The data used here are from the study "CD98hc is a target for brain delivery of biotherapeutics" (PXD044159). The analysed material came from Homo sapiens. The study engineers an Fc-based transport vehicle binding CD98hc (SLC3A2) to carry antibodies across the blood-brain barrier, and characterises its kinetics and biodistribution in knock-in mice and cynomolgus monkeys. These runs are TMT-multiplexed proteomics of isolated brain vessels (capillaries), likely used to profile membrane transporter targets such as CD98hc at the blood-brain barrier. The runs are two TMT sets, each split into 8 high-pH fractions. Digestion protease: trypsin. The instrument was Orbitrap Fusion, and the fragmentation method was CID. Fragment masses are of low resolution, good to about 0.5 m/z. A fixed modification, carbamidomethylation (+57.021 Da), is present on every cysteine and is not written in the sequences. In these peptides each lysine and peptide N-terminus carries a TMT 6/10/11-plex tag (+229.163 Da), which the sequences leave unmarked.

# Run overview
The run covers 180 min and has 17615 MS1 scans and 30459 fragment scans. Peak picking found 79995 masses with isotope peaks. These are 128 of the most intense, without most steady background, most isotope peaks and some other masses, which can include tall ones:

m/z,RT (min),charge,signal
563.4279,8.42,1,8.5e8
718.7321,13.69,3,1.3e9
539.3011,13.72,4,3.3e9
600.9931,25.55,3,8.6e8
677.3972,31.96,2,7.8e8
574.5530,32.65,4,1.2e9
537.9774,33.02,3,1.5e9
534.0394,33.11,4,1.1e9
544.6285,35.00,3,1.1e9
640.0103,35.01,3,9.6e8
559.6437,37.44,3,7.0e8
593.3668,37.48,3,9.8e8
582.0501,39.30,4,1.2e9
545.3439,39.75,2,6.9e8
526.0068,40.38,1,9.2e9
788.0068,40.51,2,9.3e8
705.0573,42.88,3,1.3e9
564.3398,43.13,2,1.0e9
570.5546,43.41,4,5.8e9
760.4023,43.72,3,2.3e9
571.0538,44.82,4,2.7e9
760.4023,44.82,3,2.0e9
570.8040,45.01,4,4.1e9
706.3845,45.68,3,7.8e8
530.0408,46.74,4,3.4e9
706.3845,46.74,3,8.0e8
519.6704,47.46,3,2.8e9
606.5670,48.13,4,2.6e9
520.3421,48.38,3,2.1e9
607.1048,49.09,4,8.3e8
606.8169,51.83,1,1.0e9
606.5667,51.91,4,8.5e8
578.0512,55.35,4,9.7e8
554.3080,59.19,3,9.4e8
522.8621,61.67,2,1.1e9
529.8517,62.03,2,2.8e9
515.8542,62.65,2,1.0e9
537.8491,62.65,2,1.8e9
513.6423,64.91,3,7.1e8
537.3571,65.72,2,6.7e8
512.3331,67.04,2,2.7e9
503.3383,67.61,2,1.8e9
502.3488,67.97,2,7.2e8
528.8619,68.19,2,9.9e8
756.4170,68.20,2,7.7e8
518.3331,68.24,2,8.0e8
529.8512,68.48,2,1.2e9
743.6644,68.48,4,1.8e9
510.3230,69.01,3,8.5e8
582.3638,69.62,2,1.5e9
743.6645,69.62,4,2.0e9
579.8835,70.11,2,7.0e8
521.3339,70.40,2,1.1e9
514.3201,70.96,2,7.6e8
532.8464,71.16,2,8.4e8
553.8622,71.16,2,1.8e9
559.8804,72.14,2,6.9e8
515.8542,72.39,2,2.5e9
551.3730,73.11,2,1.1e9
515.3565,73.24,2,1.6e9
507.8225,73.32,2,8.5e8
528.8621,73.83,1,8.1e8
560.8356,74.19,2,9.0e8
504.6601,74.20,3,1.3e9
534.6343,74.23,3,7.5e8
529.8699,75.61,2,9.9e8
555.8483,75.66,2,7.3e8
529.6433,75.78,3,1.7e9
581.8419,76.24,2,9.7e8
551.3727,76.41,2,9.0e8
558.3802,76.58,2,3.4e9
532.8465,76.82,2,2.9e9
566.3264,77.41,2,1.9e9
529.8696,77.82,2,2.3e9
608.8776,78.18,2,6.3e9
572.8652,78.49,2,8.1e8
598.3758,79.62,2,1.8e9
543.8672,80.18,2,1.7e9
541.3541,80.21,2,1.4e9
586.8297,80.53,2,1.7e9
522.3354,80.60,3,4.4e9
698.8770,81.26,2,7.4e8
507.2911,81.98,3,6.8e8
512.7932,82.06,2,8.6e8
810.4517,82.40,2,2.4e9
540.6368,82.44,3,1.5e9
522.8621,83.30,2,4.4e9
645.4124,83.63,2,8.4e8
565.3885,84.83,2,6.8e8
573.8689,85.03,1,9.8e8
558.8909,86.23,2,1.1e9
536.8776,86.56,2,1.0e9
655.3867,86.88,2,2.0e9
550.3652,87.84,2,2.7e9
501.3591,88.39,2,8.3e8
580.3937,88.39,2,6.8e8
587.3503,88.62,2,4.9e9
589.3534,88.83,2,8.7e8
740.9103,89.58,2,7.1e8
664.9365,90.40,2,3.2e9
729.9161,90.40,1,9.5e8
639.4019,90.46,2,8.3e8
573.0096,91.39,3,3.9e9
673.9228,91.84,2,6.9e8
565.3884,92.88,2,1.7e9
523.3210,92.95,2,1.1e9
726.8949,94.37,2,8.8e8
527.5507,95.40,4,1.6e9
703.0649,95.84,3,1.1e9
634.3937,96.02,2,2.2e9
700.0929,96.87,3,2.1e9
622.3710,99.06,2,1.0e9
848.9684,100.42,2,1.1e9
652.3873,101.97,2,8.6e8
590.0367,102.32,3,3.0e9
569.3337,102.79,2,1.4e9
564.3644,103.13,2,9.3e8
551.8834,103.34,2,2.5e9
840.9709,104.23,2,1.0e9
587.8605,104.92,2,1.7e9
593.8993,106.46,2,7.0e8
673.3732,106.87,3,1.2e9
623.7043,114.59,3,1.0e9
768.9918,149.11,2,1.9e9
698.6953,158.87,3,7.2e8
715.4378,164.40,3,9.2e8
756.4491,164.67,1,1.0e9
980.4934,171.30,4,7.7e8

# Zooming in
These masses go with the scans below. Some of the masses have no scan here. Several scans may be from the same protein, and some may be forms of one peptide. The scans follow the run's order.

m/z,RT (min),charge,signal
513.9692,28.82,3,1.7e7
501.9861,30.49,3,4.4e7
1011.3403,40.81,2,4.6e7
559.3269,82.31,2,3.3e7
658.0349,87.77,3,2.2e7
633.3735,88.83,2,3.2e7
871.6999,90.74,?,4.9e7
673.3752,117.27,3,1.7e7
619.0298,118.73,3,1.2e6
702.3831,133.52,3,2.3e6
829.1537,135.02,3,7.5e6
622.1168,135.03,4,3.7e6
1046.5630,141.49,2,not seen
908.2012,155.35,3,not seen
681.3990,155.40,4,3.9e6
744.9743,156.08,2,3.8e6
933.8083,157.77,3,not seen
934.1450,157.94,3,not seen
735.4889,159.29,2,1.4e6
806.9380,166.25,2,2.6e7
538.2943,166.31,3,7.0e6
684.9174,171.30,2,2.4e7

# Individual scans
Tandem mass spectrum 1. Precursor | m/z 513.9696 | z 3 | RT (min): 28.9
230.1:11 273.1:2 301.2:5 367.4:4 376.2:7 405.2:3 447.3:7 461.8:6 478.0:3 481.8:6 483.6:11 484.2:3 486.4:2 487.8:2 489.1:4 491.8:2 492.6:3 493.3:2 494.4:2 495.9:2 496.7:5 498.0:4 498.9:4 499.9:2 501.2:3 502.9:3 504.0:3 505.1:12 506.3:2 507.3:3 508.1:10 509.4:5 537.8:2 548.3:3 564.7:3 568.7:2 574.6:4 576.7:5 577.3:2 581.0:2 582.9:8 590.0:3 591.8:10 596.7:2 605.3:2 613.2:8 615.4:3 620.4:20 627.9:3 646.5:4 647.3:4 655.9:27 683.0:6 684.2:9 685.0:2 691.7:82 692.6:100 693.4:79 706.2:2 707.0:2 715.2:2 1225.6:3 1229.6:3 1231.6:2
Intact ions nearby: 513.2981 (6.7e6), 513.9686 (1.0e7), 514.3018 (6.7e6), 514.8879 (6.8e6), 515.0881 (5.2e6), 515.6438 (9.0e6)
Assignment: ASCVCKK 90%
Source protein: Agrin (AGRN, O00468)
What each peak is: 273.1 is a1 | 301.2 is b1 | 367.4 is y2++ | 376.2 is y1 | 447.3 is y3++ | 496.7 is y4++ | 508.1 is parent-H2O+++ | 548.3 is b3 | 582.9 is b6++ | 620.4 is y6++ | 647.3 is b4

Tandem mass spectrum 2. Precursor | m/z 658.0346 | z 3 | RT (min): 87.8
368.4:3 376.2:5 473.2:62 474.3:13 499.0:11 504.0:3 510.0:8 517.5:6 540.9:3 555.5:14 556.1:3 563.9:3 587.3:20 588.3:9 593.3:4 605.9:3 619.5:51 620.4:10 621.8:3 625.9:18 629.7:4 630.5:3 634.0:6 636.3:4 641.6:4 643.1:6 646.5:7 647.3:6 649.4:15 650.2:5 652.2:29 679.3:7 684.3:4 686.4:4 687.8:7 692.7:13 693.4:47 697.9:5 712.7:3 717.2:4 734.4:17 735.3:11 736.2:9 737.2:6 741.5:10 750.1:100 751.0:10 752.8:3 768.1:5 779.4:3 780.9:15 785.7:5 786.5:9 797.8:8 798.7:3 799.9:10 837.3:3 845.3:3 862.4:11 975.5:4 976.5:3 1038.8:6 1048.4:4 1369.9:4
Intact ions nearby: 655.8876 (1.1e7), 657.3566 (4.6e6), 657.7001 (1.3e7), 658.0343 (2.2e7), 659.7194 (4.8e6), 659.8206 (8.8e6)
Assignment: no confident match

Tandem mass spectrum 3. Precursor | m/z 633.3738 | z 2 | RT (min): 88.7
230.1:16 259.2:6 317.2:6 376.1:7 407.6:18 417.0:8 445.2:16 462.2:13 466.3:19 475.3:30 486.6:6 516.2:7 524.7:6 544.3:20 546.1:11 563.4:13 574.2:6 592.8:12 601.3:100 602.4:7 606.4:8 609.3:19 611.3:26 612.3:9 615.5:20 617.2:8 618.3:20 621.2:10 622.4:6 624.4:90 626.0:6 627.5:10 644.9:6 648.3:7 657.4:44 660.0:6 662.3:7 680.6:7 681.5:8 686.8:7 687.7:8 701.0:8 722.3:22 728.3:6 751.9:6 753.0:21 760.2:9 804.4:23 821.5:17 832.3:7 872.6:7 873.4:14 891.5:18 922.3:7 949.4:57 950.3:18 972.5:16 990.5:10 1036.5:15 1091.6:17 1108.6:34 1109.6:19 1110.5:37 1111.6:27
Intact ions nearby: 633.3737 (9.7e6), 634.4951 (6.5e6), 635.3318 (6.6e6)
Assignment: SQVLFSVTR 99%
Source protein: Chondroitin sulfate proteoglycan 4 (CSPG4, Q6UVK1)
What each peak is: 259.2 is y2-NH3 | 317.2 is b1 | 445.2 is b2 | 462.2 is y4 | 466.3 is y8-H2O++ | 475.3 is y8++ | 516.2 is a3 | 544.3 is b3 | 609.3 is y5 | 624.4 is parent-H2O++ | 657.4 is b4 | 722.3 is y6 | 804.4 is b5 | 821.5 is y7 | 873.4 is b6-H2O | 891.5 is b6 | 949.4 is y8 | 950.3 is y8 isotope | 972.5 is b7-H2O | 990.5 is b7 | 1091.6 is b8

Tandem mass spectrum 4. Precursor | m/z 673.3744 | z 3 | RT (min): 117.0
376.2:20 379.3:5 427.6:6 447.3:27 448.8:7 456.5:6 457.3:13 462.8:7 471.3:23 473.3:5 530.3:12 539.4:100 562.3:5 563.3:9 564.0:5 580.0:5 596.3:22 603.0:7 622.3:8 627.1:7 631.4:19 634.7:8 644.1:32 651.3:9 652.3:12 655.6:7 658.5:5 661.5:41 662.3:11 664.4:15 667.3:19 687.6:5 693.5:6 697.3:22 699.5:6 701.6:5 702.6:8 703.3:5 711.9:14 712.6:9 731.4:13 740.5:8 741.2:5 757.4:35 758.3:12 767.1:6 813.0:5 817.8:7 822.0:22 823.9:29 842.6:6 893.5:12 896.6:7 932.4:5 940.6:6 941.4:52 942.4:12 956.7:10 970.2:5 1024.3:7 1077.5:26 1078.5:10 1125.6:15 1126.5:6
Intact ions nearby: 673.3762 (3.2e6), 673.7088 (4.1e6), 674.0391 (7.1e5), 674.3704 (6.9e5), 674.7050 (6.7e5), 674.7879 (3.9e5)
Assignment: LNWNPSPSPVTGYK 99%
Source protein: Collagen alpha-1(XII) chain (COL12A1, Q99715)
What each peak is: 376.2 is y1 | 447.3 is y6++ | 457.3 is b2 | 471.3 is b6++ | 530.3 is y8-H2O++ | 539.4 is y2 or y8++ | 563.3 is b8++ | 596.3 is y3 | 631.4 is y10++ | 652.3 is b10-H2O++ | 661.5 is b10++ | 667.3 is parent-H2O+++ | 697.3 is y4 | 711.9 is b11++ | 731.4 is b12-H2O++ | 757.4 is b4 | 758.3 is b4 isotope | 822.0 is b13++ | 893.5 is y6 | 941.4 is b6 | 942.4 is b6 isotope | 1077.5 is y8 | 1078.5 is y8 isotope | 1125.6 is b8 | 1126.5 is b8 isotope

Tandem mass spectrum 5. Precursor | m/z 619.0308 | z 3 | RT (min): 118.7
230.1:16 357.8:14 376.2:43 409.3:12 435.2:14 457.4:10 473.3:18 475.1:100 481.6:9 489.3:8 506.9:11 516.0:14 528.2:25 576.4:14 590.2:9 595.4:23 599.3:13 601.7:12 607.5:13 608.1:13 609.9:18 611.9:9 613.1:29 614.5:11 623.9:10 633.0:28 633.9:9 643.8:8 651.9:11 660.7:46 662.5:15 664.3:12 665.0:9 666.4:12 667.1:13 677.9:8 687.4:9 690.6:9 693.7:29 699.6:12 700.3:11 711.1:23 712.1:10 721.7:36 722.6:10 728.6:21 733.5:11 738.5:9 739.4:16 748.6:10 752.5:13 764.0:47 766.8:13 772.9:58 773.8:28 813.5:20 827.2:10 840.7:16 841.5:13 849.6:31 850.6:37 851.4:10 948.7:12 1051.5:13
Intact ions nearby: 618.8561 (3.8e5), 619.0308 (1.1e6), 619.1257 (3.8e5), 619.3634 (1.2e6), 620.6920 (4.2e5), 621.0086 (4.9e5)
Assignment: VAGAPGGLGELLRPYR 99%
Source protein: Hypermethylated in cancer 1 protein (HIC1, Q14526)
What each peak is: 435.2 is y3 | 457.4 is b3 | 528.2 is b4 | 576.4 is b11++ | 613.1 is parent-H2O+++ | 633.0 is b12++ | 664.3 is y12++ or b6-H2O | 711.1 is b13++ | 728.6 is y14++ | 739.4 is b7 | 764.0 is y15++

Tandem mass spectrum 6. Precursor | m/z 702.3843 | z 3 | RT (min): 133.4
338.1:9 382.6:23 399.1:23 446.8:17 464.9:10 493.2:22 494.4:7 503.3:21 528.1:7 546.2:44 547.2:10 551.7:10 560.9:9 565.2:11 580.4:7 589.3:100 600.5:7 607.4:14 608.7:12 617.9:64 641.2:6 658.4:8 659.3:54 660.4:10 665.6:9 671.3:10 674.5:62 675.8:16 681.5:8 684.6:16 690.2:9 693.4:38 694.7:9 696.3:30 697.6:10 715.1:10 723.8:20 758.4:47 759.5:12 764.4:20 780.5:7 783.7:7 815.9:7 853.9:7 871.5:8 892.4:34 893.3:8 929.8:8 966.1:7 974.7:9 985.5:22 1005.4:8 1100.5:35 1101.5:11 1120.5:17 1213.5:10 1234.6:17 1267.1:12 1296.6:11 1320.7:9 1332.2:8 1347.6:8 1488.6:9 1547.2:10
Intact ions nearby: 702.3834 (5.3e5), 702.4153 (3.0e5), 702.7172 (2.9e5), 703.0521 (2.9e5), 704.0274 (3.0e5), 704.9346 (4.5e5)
Assignment: SFTQAQLDGGLVLFSHR 99%
Source protein: Chondroitin sulfate proteoglycan 4 (CSPG4, Q6UVK1)
What each peak is: 382.6 is b5++ | 399.1 is y3 | 446.8 is b6++ | 464.9 is y8++ | 493.2 is y9++ | 503.3 is b7++ | 528.1 is y4-H2O | 546.2 is y4 | 560.9 is b8++ | 565.2 is b3 | 580.4 is b9-H2O++ | 589.3 is b9++ | 607.4 is y11++ | 608.7 is b10-H2O++ | 617.9 is b10++ | 641.2 is y5-H2O | 659.3 is y5 | 660.4 is y5 isotope | 671.3 is y12++ | 674.5 is b11++ | 693.4 is b4 | 696.3 is parent-H2O+++ | 715.1 is b12-H2O++ | 723.8 is b12++ | 758.4 is y6 | 759.5 is y6 isotope | 764.4 is b5 | 780.5 is b13++ | 853.9 is b14++ | 871.5 is y7 | 892.4 is b6 | 893.3 is b6 isotope | 966.1 is b16++ | 985.5 is y9 | 1005.4 is b7 | 1100.5 is y10 | 1101.5 is y10 isotope | 1120.5 is b8 | 1213.5 is y11 | 1234.6 is b10 | 1347.6 is b11

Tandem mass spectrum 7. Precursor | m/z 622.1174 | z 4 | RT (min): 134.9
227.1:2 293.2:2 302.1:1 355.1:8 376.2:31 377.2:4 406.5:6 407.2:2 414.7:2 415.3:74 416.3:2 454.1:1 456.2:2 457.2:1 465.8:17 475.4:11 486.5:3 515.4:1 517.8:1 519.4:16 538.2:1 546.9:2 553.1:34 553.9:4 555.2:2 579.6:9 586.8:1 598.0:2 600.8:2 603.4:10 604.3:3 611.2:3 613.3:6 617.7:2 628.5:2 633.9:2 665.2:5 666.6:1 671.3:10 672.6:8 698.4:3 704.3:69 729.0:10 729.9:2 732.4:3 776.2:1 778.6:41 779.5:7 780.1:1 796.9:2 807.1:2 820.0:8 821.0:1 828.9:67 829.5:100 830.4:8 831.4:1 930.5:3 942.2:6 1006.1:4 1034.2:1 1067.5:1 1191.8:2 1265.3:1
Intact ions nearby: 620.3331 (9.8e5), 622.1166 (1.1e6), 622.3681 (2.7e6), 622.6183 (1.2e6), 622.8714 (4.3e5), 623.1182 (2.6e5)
Assignment: WKPVGMADLVTPEQVK 99%
Source protein: Auxilin (DNAJC6, O75061)
What each peak is: 376.2 is y1 | 377.2 is y1 isotope | 415.3 is y5++ | 465.8 is y6++ | 475.4 is y2 | 579.6 is b6++ | 603.4 is y3 | 604.3 is y3 isotope | 665.2 is y10++ | 672.6 is b8++ | 729.0 is b9++ | 732.4 is y4 | 778.6 is b10++ | 820.0 is b11-H2O++ | 828.9 is b11++ | 829.5 is y5 | 830.4 is y5 isotope | 930.5 is y6 | 942.2 is b13++ | 1006.1 is b14++

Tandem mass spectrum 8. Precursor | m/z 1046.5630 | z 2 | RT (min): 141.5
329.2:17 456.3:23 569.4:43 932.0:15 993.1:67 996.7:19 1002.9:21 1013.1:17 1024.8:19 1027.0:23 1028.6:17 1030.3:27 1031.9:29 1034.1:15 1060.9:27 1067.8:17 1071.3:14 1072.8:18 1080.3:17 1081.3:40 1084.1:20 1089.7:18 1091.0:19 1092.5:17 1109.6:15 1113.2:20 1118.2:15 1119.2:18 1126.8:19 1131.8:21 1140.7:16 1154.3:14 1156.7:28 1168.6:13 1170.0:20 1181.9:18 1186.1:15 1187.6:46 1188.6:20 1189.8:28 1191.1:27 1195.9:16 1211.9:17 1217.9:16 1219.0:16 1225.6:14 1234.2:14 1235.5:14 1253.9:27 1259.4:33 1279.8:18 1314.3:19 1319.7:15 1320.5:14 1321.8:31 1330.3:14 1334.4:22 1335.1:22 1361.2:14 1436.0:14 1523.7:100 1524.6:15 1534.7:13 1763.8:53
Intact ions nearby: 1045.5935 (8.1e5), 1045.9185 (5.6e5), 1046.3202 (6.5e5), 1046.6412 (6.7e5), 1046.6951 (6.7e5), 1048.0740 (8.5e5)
Assignment: LLLPGWCHLTVEDGPR 90%
Source protein: Neurochondrin (NCDN, Q9UBB6)
What each peak is: 329.2 is y3 | 456.3 is b2 | 569.4 is b3 | 1319.7 is b9 | 1523.7 is y13 | 1524.6 is y13 isotope | 1763.8 is b13

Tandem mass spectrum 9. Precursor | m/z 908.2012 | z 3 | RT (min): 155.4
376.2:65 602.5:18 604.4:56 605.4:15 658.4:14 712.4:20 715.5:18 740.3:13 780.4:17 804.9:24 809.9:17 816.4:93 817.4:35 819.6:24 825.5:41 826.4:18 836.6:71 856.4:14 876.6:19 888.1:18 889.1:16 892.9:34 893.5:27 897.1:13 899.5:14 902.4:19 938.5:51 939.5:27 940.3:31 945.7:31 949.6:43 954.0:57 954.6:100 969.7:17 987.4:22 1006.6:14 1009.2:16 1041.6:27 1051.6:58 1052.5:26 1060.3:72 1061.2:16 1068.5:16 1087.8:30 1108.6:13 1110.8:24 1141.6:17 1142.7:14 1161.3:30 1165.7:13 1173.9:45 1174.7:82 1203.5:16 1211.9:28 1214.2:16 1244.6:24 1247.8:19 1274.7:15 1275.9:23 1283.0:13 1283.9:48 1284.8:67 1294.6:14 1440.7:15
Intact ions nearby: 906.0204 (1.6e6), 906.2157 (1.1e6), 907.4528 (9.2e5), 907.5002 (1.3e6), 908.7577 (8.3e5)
Assignment: ATFYLLIGNANAAKPDLDK 99%
Source protein: Mitochondrial import receptor subunit TOM70 (TOMM70, O94826)
What each peak is: 376.2 is y1 | 604.4 is y3 | 605.4 is y3 isotope | 658.4 is y8++ | 712.4 is b4 | 715.5 is y9++ | 816.4 is y5 | 817.4 is y5 isotope | 825.5 is b5 | 826.4 is b5 isotope | 836.6 is y12++ | 892.9 is y13++ | 902.4 is parent-H2O+++ | 938.5 is b6 | 939.5 is b6 isotope | 949.6 is y14++ | 954.0 is b14++ | 1006.6 is y15++ | 1051.6 is b7 | 1052.5 is b7 isotope | 1060.3 is b16++ | 1087.8 is y16++ | 1108.6 is b8 | 1161.3 is y17++ | 1173.9 is b18++ or y6 | 1211.9 is y18++

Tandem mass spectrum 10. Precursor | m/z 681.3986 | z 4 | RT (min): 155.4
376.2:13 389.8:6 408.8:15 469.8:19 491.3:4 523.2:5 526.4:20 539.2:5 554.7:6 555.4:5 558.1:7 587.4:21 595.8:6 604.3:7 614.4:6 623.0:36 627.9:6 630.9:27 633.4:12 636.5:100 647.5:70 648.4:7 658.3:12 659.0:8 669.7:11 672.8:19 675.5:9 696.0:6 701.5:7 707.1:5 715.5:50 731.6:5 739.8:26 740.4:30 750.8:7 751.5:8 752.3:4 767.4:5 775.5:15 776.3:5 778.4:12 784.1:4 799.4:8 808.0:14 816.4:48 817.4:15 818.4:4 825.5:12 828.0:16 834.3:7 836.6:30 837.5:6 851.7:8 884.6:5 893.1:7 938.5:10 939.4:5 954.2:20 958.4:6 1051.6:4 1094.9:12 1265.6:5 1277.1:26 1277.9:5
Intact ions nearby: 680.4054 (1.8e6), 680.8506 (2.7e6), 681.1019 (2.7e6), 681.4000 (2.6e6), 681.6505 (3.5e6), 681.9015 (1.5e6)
Same neutral mass as scan 9, at another charge and at about the same time. Shared peaks include scan 9's b14++, y1, y3, y5, y8++, y9++, y12++ and y13++.
Assignment: ATFYLLIGNANAAKPDLDK 99%
Source protein: Mitochondrial import receptor subunit TOM70 (TOMM70, O94826)
What each peak is: 376.2 is y1 | 408.8 is y5++ | 469.8 is b6++ | 491.3 is y2 | 526.4 is b7++ | 587.4 is y6++ or y3-NH3 | 604.3 is y3 | 623.0 is y7++ | 633.4 is y14+++ | 647.5 is b10++ | 658.3 is y8++ | 715.5 is y9++ | 739.8 is b12++ | 775.5 is b13++ | 808.0 is y11++ | 816.4 is y5 | 817.4 is y5 isotope | 825.5 is b5 | 836.6 is y12++ | 893.1 is y13++ | 938.5 is b6 | 939.4 is b6 isotope | 954.2 is b14++ | 1051.6 is b7

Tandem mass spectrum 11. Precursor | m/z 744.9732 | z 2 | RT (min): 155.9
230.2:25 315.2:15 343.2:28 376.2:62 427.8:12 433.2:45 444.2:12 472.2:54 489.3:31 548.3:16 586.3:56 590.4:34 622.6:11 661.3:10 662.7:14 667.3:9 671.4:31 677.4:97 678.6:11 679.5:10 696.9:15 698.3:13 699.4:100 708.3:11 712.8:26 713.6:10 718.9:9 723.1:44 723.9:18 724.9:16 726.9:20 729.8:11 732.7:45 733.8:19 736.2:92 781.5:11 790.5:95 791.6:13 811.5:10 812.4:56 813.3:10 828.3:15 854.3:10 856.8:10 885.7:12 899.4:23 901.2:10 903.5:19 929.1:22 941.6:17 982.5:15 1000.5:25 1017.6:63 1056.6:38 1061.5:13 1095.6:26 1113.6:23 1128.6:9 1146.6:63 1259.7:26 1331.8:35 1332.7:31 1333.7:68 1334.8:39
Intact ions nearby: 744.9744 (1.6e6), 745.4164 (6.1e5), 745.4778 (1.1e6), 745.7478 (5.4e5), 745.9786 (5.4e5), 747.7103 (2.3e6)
Assignment: IENLISTLK 60%; or LENIISTLK 40%
Source protein: Dystonin (DST, Q03001) (or a close relative)
What each peak is (best match): 315.2 is a1 | 343.2 is b1 | 376.2 is y1 | 444.2 is a2 | 472.2 is b2 | 489.3 is y2 | 586.3 is b3 | 590.4 is y3 | 677.4 is y4 | 678.6 is y4 isotope | 699.4 is b4 | 736.2 is parent-H2O++ | 790.5 is y5 | 791.6 is y5 isotope | 812.4 is b5 | 813.3 is b5 isotope | 899.4 is b6 | 903.5 is y6 | 982.5 is b7-H2O | 1000.5 is b7 | 1017.6 is y7 | 1095.6 is b8-H2O | 1113.6 is b8 | 1146.6 is y8

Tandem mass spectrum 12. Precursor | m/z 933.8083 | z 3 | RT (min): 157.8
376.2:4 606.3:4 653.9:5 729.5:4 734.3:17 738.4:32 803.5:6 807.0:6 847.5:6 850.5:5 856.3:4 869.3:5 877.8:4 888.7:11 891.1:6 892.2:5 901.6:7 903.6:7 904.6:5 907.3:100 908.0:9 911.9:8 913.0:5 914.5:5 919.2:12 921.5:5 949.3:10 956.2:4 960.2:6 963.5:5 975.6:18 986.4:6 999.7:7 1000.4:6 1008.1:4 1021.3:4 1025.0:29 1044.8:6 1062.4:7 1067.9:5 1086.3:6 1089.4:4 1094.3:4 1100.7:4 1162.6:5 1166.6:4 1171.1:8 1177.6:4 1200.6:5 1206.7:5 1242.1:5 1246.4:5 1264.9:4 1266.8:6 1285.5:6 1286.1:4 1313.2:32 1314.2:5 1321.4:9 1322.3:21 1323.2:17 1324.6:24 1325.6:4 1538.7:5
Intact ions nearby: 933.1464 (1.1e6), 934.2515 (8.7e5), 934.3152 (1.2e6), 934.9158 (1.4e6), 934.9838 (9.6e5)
Assignment: SAAFQIQSFDIVCSPVWTSRDR 99%
Source protein: Collagen alpha-1(XII) chain (COL12A1, Q99715)
What each peak is: 606.3 is b4 | 734.3 is b5 | 738.4 is y12++ | 847.5 is b6 | 869.3 is y14++ | 919.2 is y7 | 975.6 is b7 | 1062.4 is b8 | 1171.1 is y19++ | 1177.6 is b19++ | 1206.7 is y20++ | 1242.1 is y21++ | 1313.2 is b21++ | 1324.6 is b10 | 1325.6 is b10 isotope

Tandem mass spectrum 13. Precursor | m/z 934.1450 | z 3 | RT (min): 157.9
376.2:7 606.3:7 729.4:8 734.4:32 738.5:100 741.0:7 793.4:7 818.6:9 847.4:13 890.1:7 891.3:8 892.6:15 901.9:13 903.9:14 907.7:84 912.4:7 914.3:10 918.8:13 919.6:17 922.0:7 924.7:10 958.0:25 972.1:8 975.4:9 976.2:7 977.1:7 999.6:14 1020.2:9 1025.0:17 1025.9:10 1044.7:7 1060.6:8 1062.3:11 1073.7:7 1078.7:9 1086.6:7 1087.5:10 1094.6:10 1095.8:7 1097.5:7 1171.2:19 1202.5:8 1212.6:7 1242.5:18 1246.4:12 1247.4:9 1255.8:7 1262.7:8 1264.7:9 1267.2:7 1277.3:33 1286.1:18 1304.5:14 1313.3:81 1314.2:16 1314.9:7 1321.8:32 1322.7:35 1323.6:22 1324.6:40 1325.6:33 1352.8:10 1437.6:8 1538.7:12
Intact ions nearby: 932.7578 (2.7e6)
Assignment: SAAFQIQSFDIVCSPVWTSRDR as its M+1 isotope 99%
Source protein: Collagen alpha-1(XII) chain (COL12A1, Q99715)
What each peak is: 606.3 is b4 | 729.4 is y12-H2O++ | 734.4 is b5 | 738.5 is y12++ | 847.4 is b6 | 892.6 is b14++ | 903.9 is y15-H2O++ | 919.6 is y7 | 975.4 is b7 | 977.1 is y16++ | 999.6 is y8-NH3 | 1086.6 is y9-NH3 | 1097.5 is y18++ | 1171.2 is y19++ | 1242.5 is y21++ | 1255.8 is b20++ | 1313.3 is b21++ | 1324.6 is b10 | 1325.6 is b10 isotope | 1437.6 is b11

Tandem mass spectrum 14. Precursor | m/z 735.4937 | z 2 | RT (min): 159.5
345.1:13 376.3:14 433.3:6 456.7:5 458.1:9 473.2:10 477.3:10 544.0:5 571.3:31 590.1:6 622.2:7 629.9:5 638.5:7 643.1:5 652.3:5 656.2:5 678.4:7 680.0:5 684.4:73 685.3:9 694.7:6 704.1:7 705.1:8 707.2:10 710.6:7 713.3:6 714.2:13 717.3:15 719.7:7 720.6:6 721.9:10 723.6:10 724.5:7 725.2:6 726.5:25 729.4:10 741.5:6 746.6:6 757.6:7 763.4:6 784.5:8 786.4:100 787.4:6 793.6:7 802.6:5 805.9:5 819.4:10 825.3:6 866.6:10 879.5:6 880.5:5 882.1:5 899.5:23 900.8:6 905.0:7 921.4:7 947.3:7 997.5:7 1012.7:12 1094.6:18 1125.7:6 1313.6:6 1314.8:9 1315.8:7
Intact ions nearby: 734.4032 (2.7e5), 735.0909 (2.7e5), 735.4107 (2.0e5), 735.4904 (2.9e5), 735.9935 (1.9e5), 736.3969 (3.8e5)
Assignment: DILLPVITK 90%
Source protein: Dedicator of cytokinesis protein 2 (DOCK2, Q92608)
What each peak is: 345.1 is b1 | 376.3 is y1 | 458.1 is b2 | 477.3 is y2 | 571.3 is b3 | 684.4 is b4 | 685.3 is b4 isotope | 726.5 is parent-H2O++ | 763.4 is b5-H2O | 786.4 is y5 | 787.4 is y5 isotope | 880.5 is b6 | 899.5 is y6 | 1012.7 is y7 | 1094.6 is b8 | 1125.7 is y8

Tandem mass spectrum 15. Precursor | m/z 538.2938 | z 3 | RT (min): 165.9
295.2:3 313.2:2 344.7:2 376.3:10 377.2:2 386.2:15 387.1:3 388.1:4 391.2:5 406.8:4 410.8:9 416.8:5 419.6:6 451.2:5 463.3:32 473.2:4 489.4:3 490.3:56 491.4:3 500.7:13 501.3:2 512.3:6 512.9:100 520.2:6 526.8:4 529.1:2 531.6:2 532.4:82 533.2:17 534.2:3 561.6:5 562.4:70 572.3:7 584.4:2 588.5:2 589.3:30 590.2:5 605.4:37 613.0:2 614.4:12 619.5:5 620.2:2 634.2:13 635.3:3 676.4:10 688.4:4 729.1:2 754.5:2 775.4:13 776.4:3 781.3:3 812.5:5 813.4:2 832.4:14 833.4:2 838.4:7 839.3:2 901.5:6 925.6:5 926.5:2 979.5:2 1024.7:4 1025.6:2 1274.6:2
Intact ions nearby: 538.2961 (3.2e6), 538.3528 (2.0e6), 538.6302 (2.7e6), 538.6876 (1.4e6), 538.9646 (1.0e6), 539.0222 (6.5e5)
Assignment: IFDAVGFTFPNR 99%
Source protein: Neurochondrin (NCDN, Q9UBB6)
What each peak is: 386.2 is y3 | 387.1 is y3 isotope | 391.2 is y6++ | 410.8 is y7-H2O++ | 416.8 is b6++ | 419.6 is y7++ | 490.3 is b2 or b7++ | 532.4 is parent-H2O+++ | 533.2 is y4 | 534.2 is y4 isotope | 562.4 is y10++ | 605.4 is b3 or b9-H2O++ | 614.4 is b9++ | 634.2 is y5 | 635.3 is y5 isotope | 676.4 is b4 | 775.4 is b5 | 776.4 is b5 isotope | 781.3 is y6 | 832.4 is b6 | 833.4 is b6 isotope | 838.4 is y7 | 839.3 is y7 isotope | 979.5 is b7

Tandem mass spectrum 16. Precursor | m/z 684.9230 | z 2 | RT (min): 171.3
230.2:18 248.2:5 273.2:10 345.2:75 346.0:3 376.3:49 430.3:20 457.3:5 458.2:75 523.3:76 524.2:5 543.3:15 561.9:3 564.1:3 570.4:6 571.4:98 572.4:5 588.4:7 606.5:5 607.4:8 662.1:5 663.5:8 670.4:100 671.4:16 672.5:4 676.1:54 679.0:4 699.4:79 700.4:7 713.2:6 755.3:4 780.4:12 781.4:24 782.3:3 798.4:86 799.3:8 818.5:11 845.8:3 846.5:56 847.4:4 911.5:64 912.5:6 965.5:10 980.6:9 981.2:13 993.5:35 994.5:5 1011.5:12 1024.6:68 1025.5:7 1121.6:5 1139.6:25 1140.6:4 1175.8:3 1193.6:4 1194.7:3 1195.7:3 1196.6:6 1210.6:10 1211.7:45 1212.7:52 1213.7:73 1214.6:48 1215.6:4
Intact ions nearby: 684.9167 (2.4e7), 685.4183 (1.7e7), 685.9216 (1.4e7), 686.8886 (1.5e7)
Assignment: DLLQFFK 90%
What each peak is: 345.2 is b1 | 376.3 is y1 | 430.3 is a2 | 458.2 is b2 | 523.3 is y2 | 524.2 is y2 isotope | 543.3 is a3 | 571.4 is b3 | 572.4 is b3 isotope | 670.4 is y3 | 671.4 is y3 isotope | 676.1 is parent-H2O++ | 699.4 is b4 | 700.4 is b4 isotope | 780.4 is y4-H2O | 781.4 is y4-NH3 | 782.3 is y4-NH3 isotope | 798.4 is y4 | 799.3 is y4 isotope | 818.5 is a5 | 846.5 is b5 | 847.4 is b5 isotope | 911.5 is y5 | 912.5 is y5 isotope | 965.5 is a6 | 993.5 is b6 | 994.5 is b6 isotope | 1024.6 is y6 | 1025.5 is y6 isotope

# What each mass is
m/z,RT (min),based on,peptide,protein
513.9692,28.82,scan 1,ASCVCKK,AGRN
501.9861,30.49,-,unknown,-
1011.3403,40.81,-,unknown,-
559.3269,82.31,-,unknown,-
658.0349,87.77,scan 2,unknown,-
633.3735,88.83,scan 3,SQVLFSVTR,CSPG4
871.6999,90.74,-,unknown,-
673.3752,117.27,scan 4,LNWNPSPSPVTGYK,COL12A1
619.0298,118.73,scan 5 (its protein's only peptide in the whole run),VAGAPGGLGELLRPYR,HIC1 (rests on one peptide)
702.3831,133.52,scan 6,SFTQAQLDGGLVLFSHR,CSPG4
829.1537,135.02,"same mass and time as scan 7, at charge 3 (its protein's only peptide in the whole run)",WKPVGMADLVTPEQVK,DNAJC6 (rests on one peptide)
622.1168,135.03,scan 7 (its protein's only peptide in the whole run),WKPVGMADLVTPEQVK,DNAJC6 (rests on one peptide)
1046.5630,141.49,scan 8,LLLPGWCHLTVEDGPR,NCDN
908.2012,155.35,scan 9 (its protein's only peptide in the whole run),ATFYLLIGNANAAKPDLDK,TOMM70 (rests on one peptide)
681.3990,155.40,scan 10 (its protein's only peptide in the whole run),ATFYLLIGNANAAKPDLDK,TOMM70 (rests on one peptide)
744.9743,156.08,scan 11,IENLISTLK (I or L uncertain),DST (or a close relative)
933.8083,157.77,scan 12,SAAFQIQSFDIVCSPVWTSRDR,COL12A1
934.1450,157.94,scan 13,SAAFQIQSFDIVCSPVWTSRDR as its M+1 isotope,COL12A1
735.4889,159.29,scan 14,DILLPVITK,DOCK2
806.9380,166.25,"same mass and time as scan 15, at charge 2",IFDAVGFTFPNR,NCDN
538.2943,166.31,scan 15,IFDAVGFTFPNR,NCDN
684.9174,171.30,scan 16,DLLQFFK,-

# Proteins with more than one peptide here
- Scans 3 and 6: 2 peptides of Chondroitin sulfate proteoglycan 4 (CSPG4, Q6UVK1). These scans cover residues 466-474 and 1533-1549 of its 2322 residues.
- Scans 4, 12 and 13: 2 peptides of Collagen alpha-1(XII) chain (COL12A1, Q99715). These scans cover residues 352-365 and 2698-2719 of its 3063 residues.
- Scans 8 and 15: 2 peptides of Neurochondrin (NCDN, Q9UBB6). These scans cover residues 76-87 and 463-478 of its 729 residues.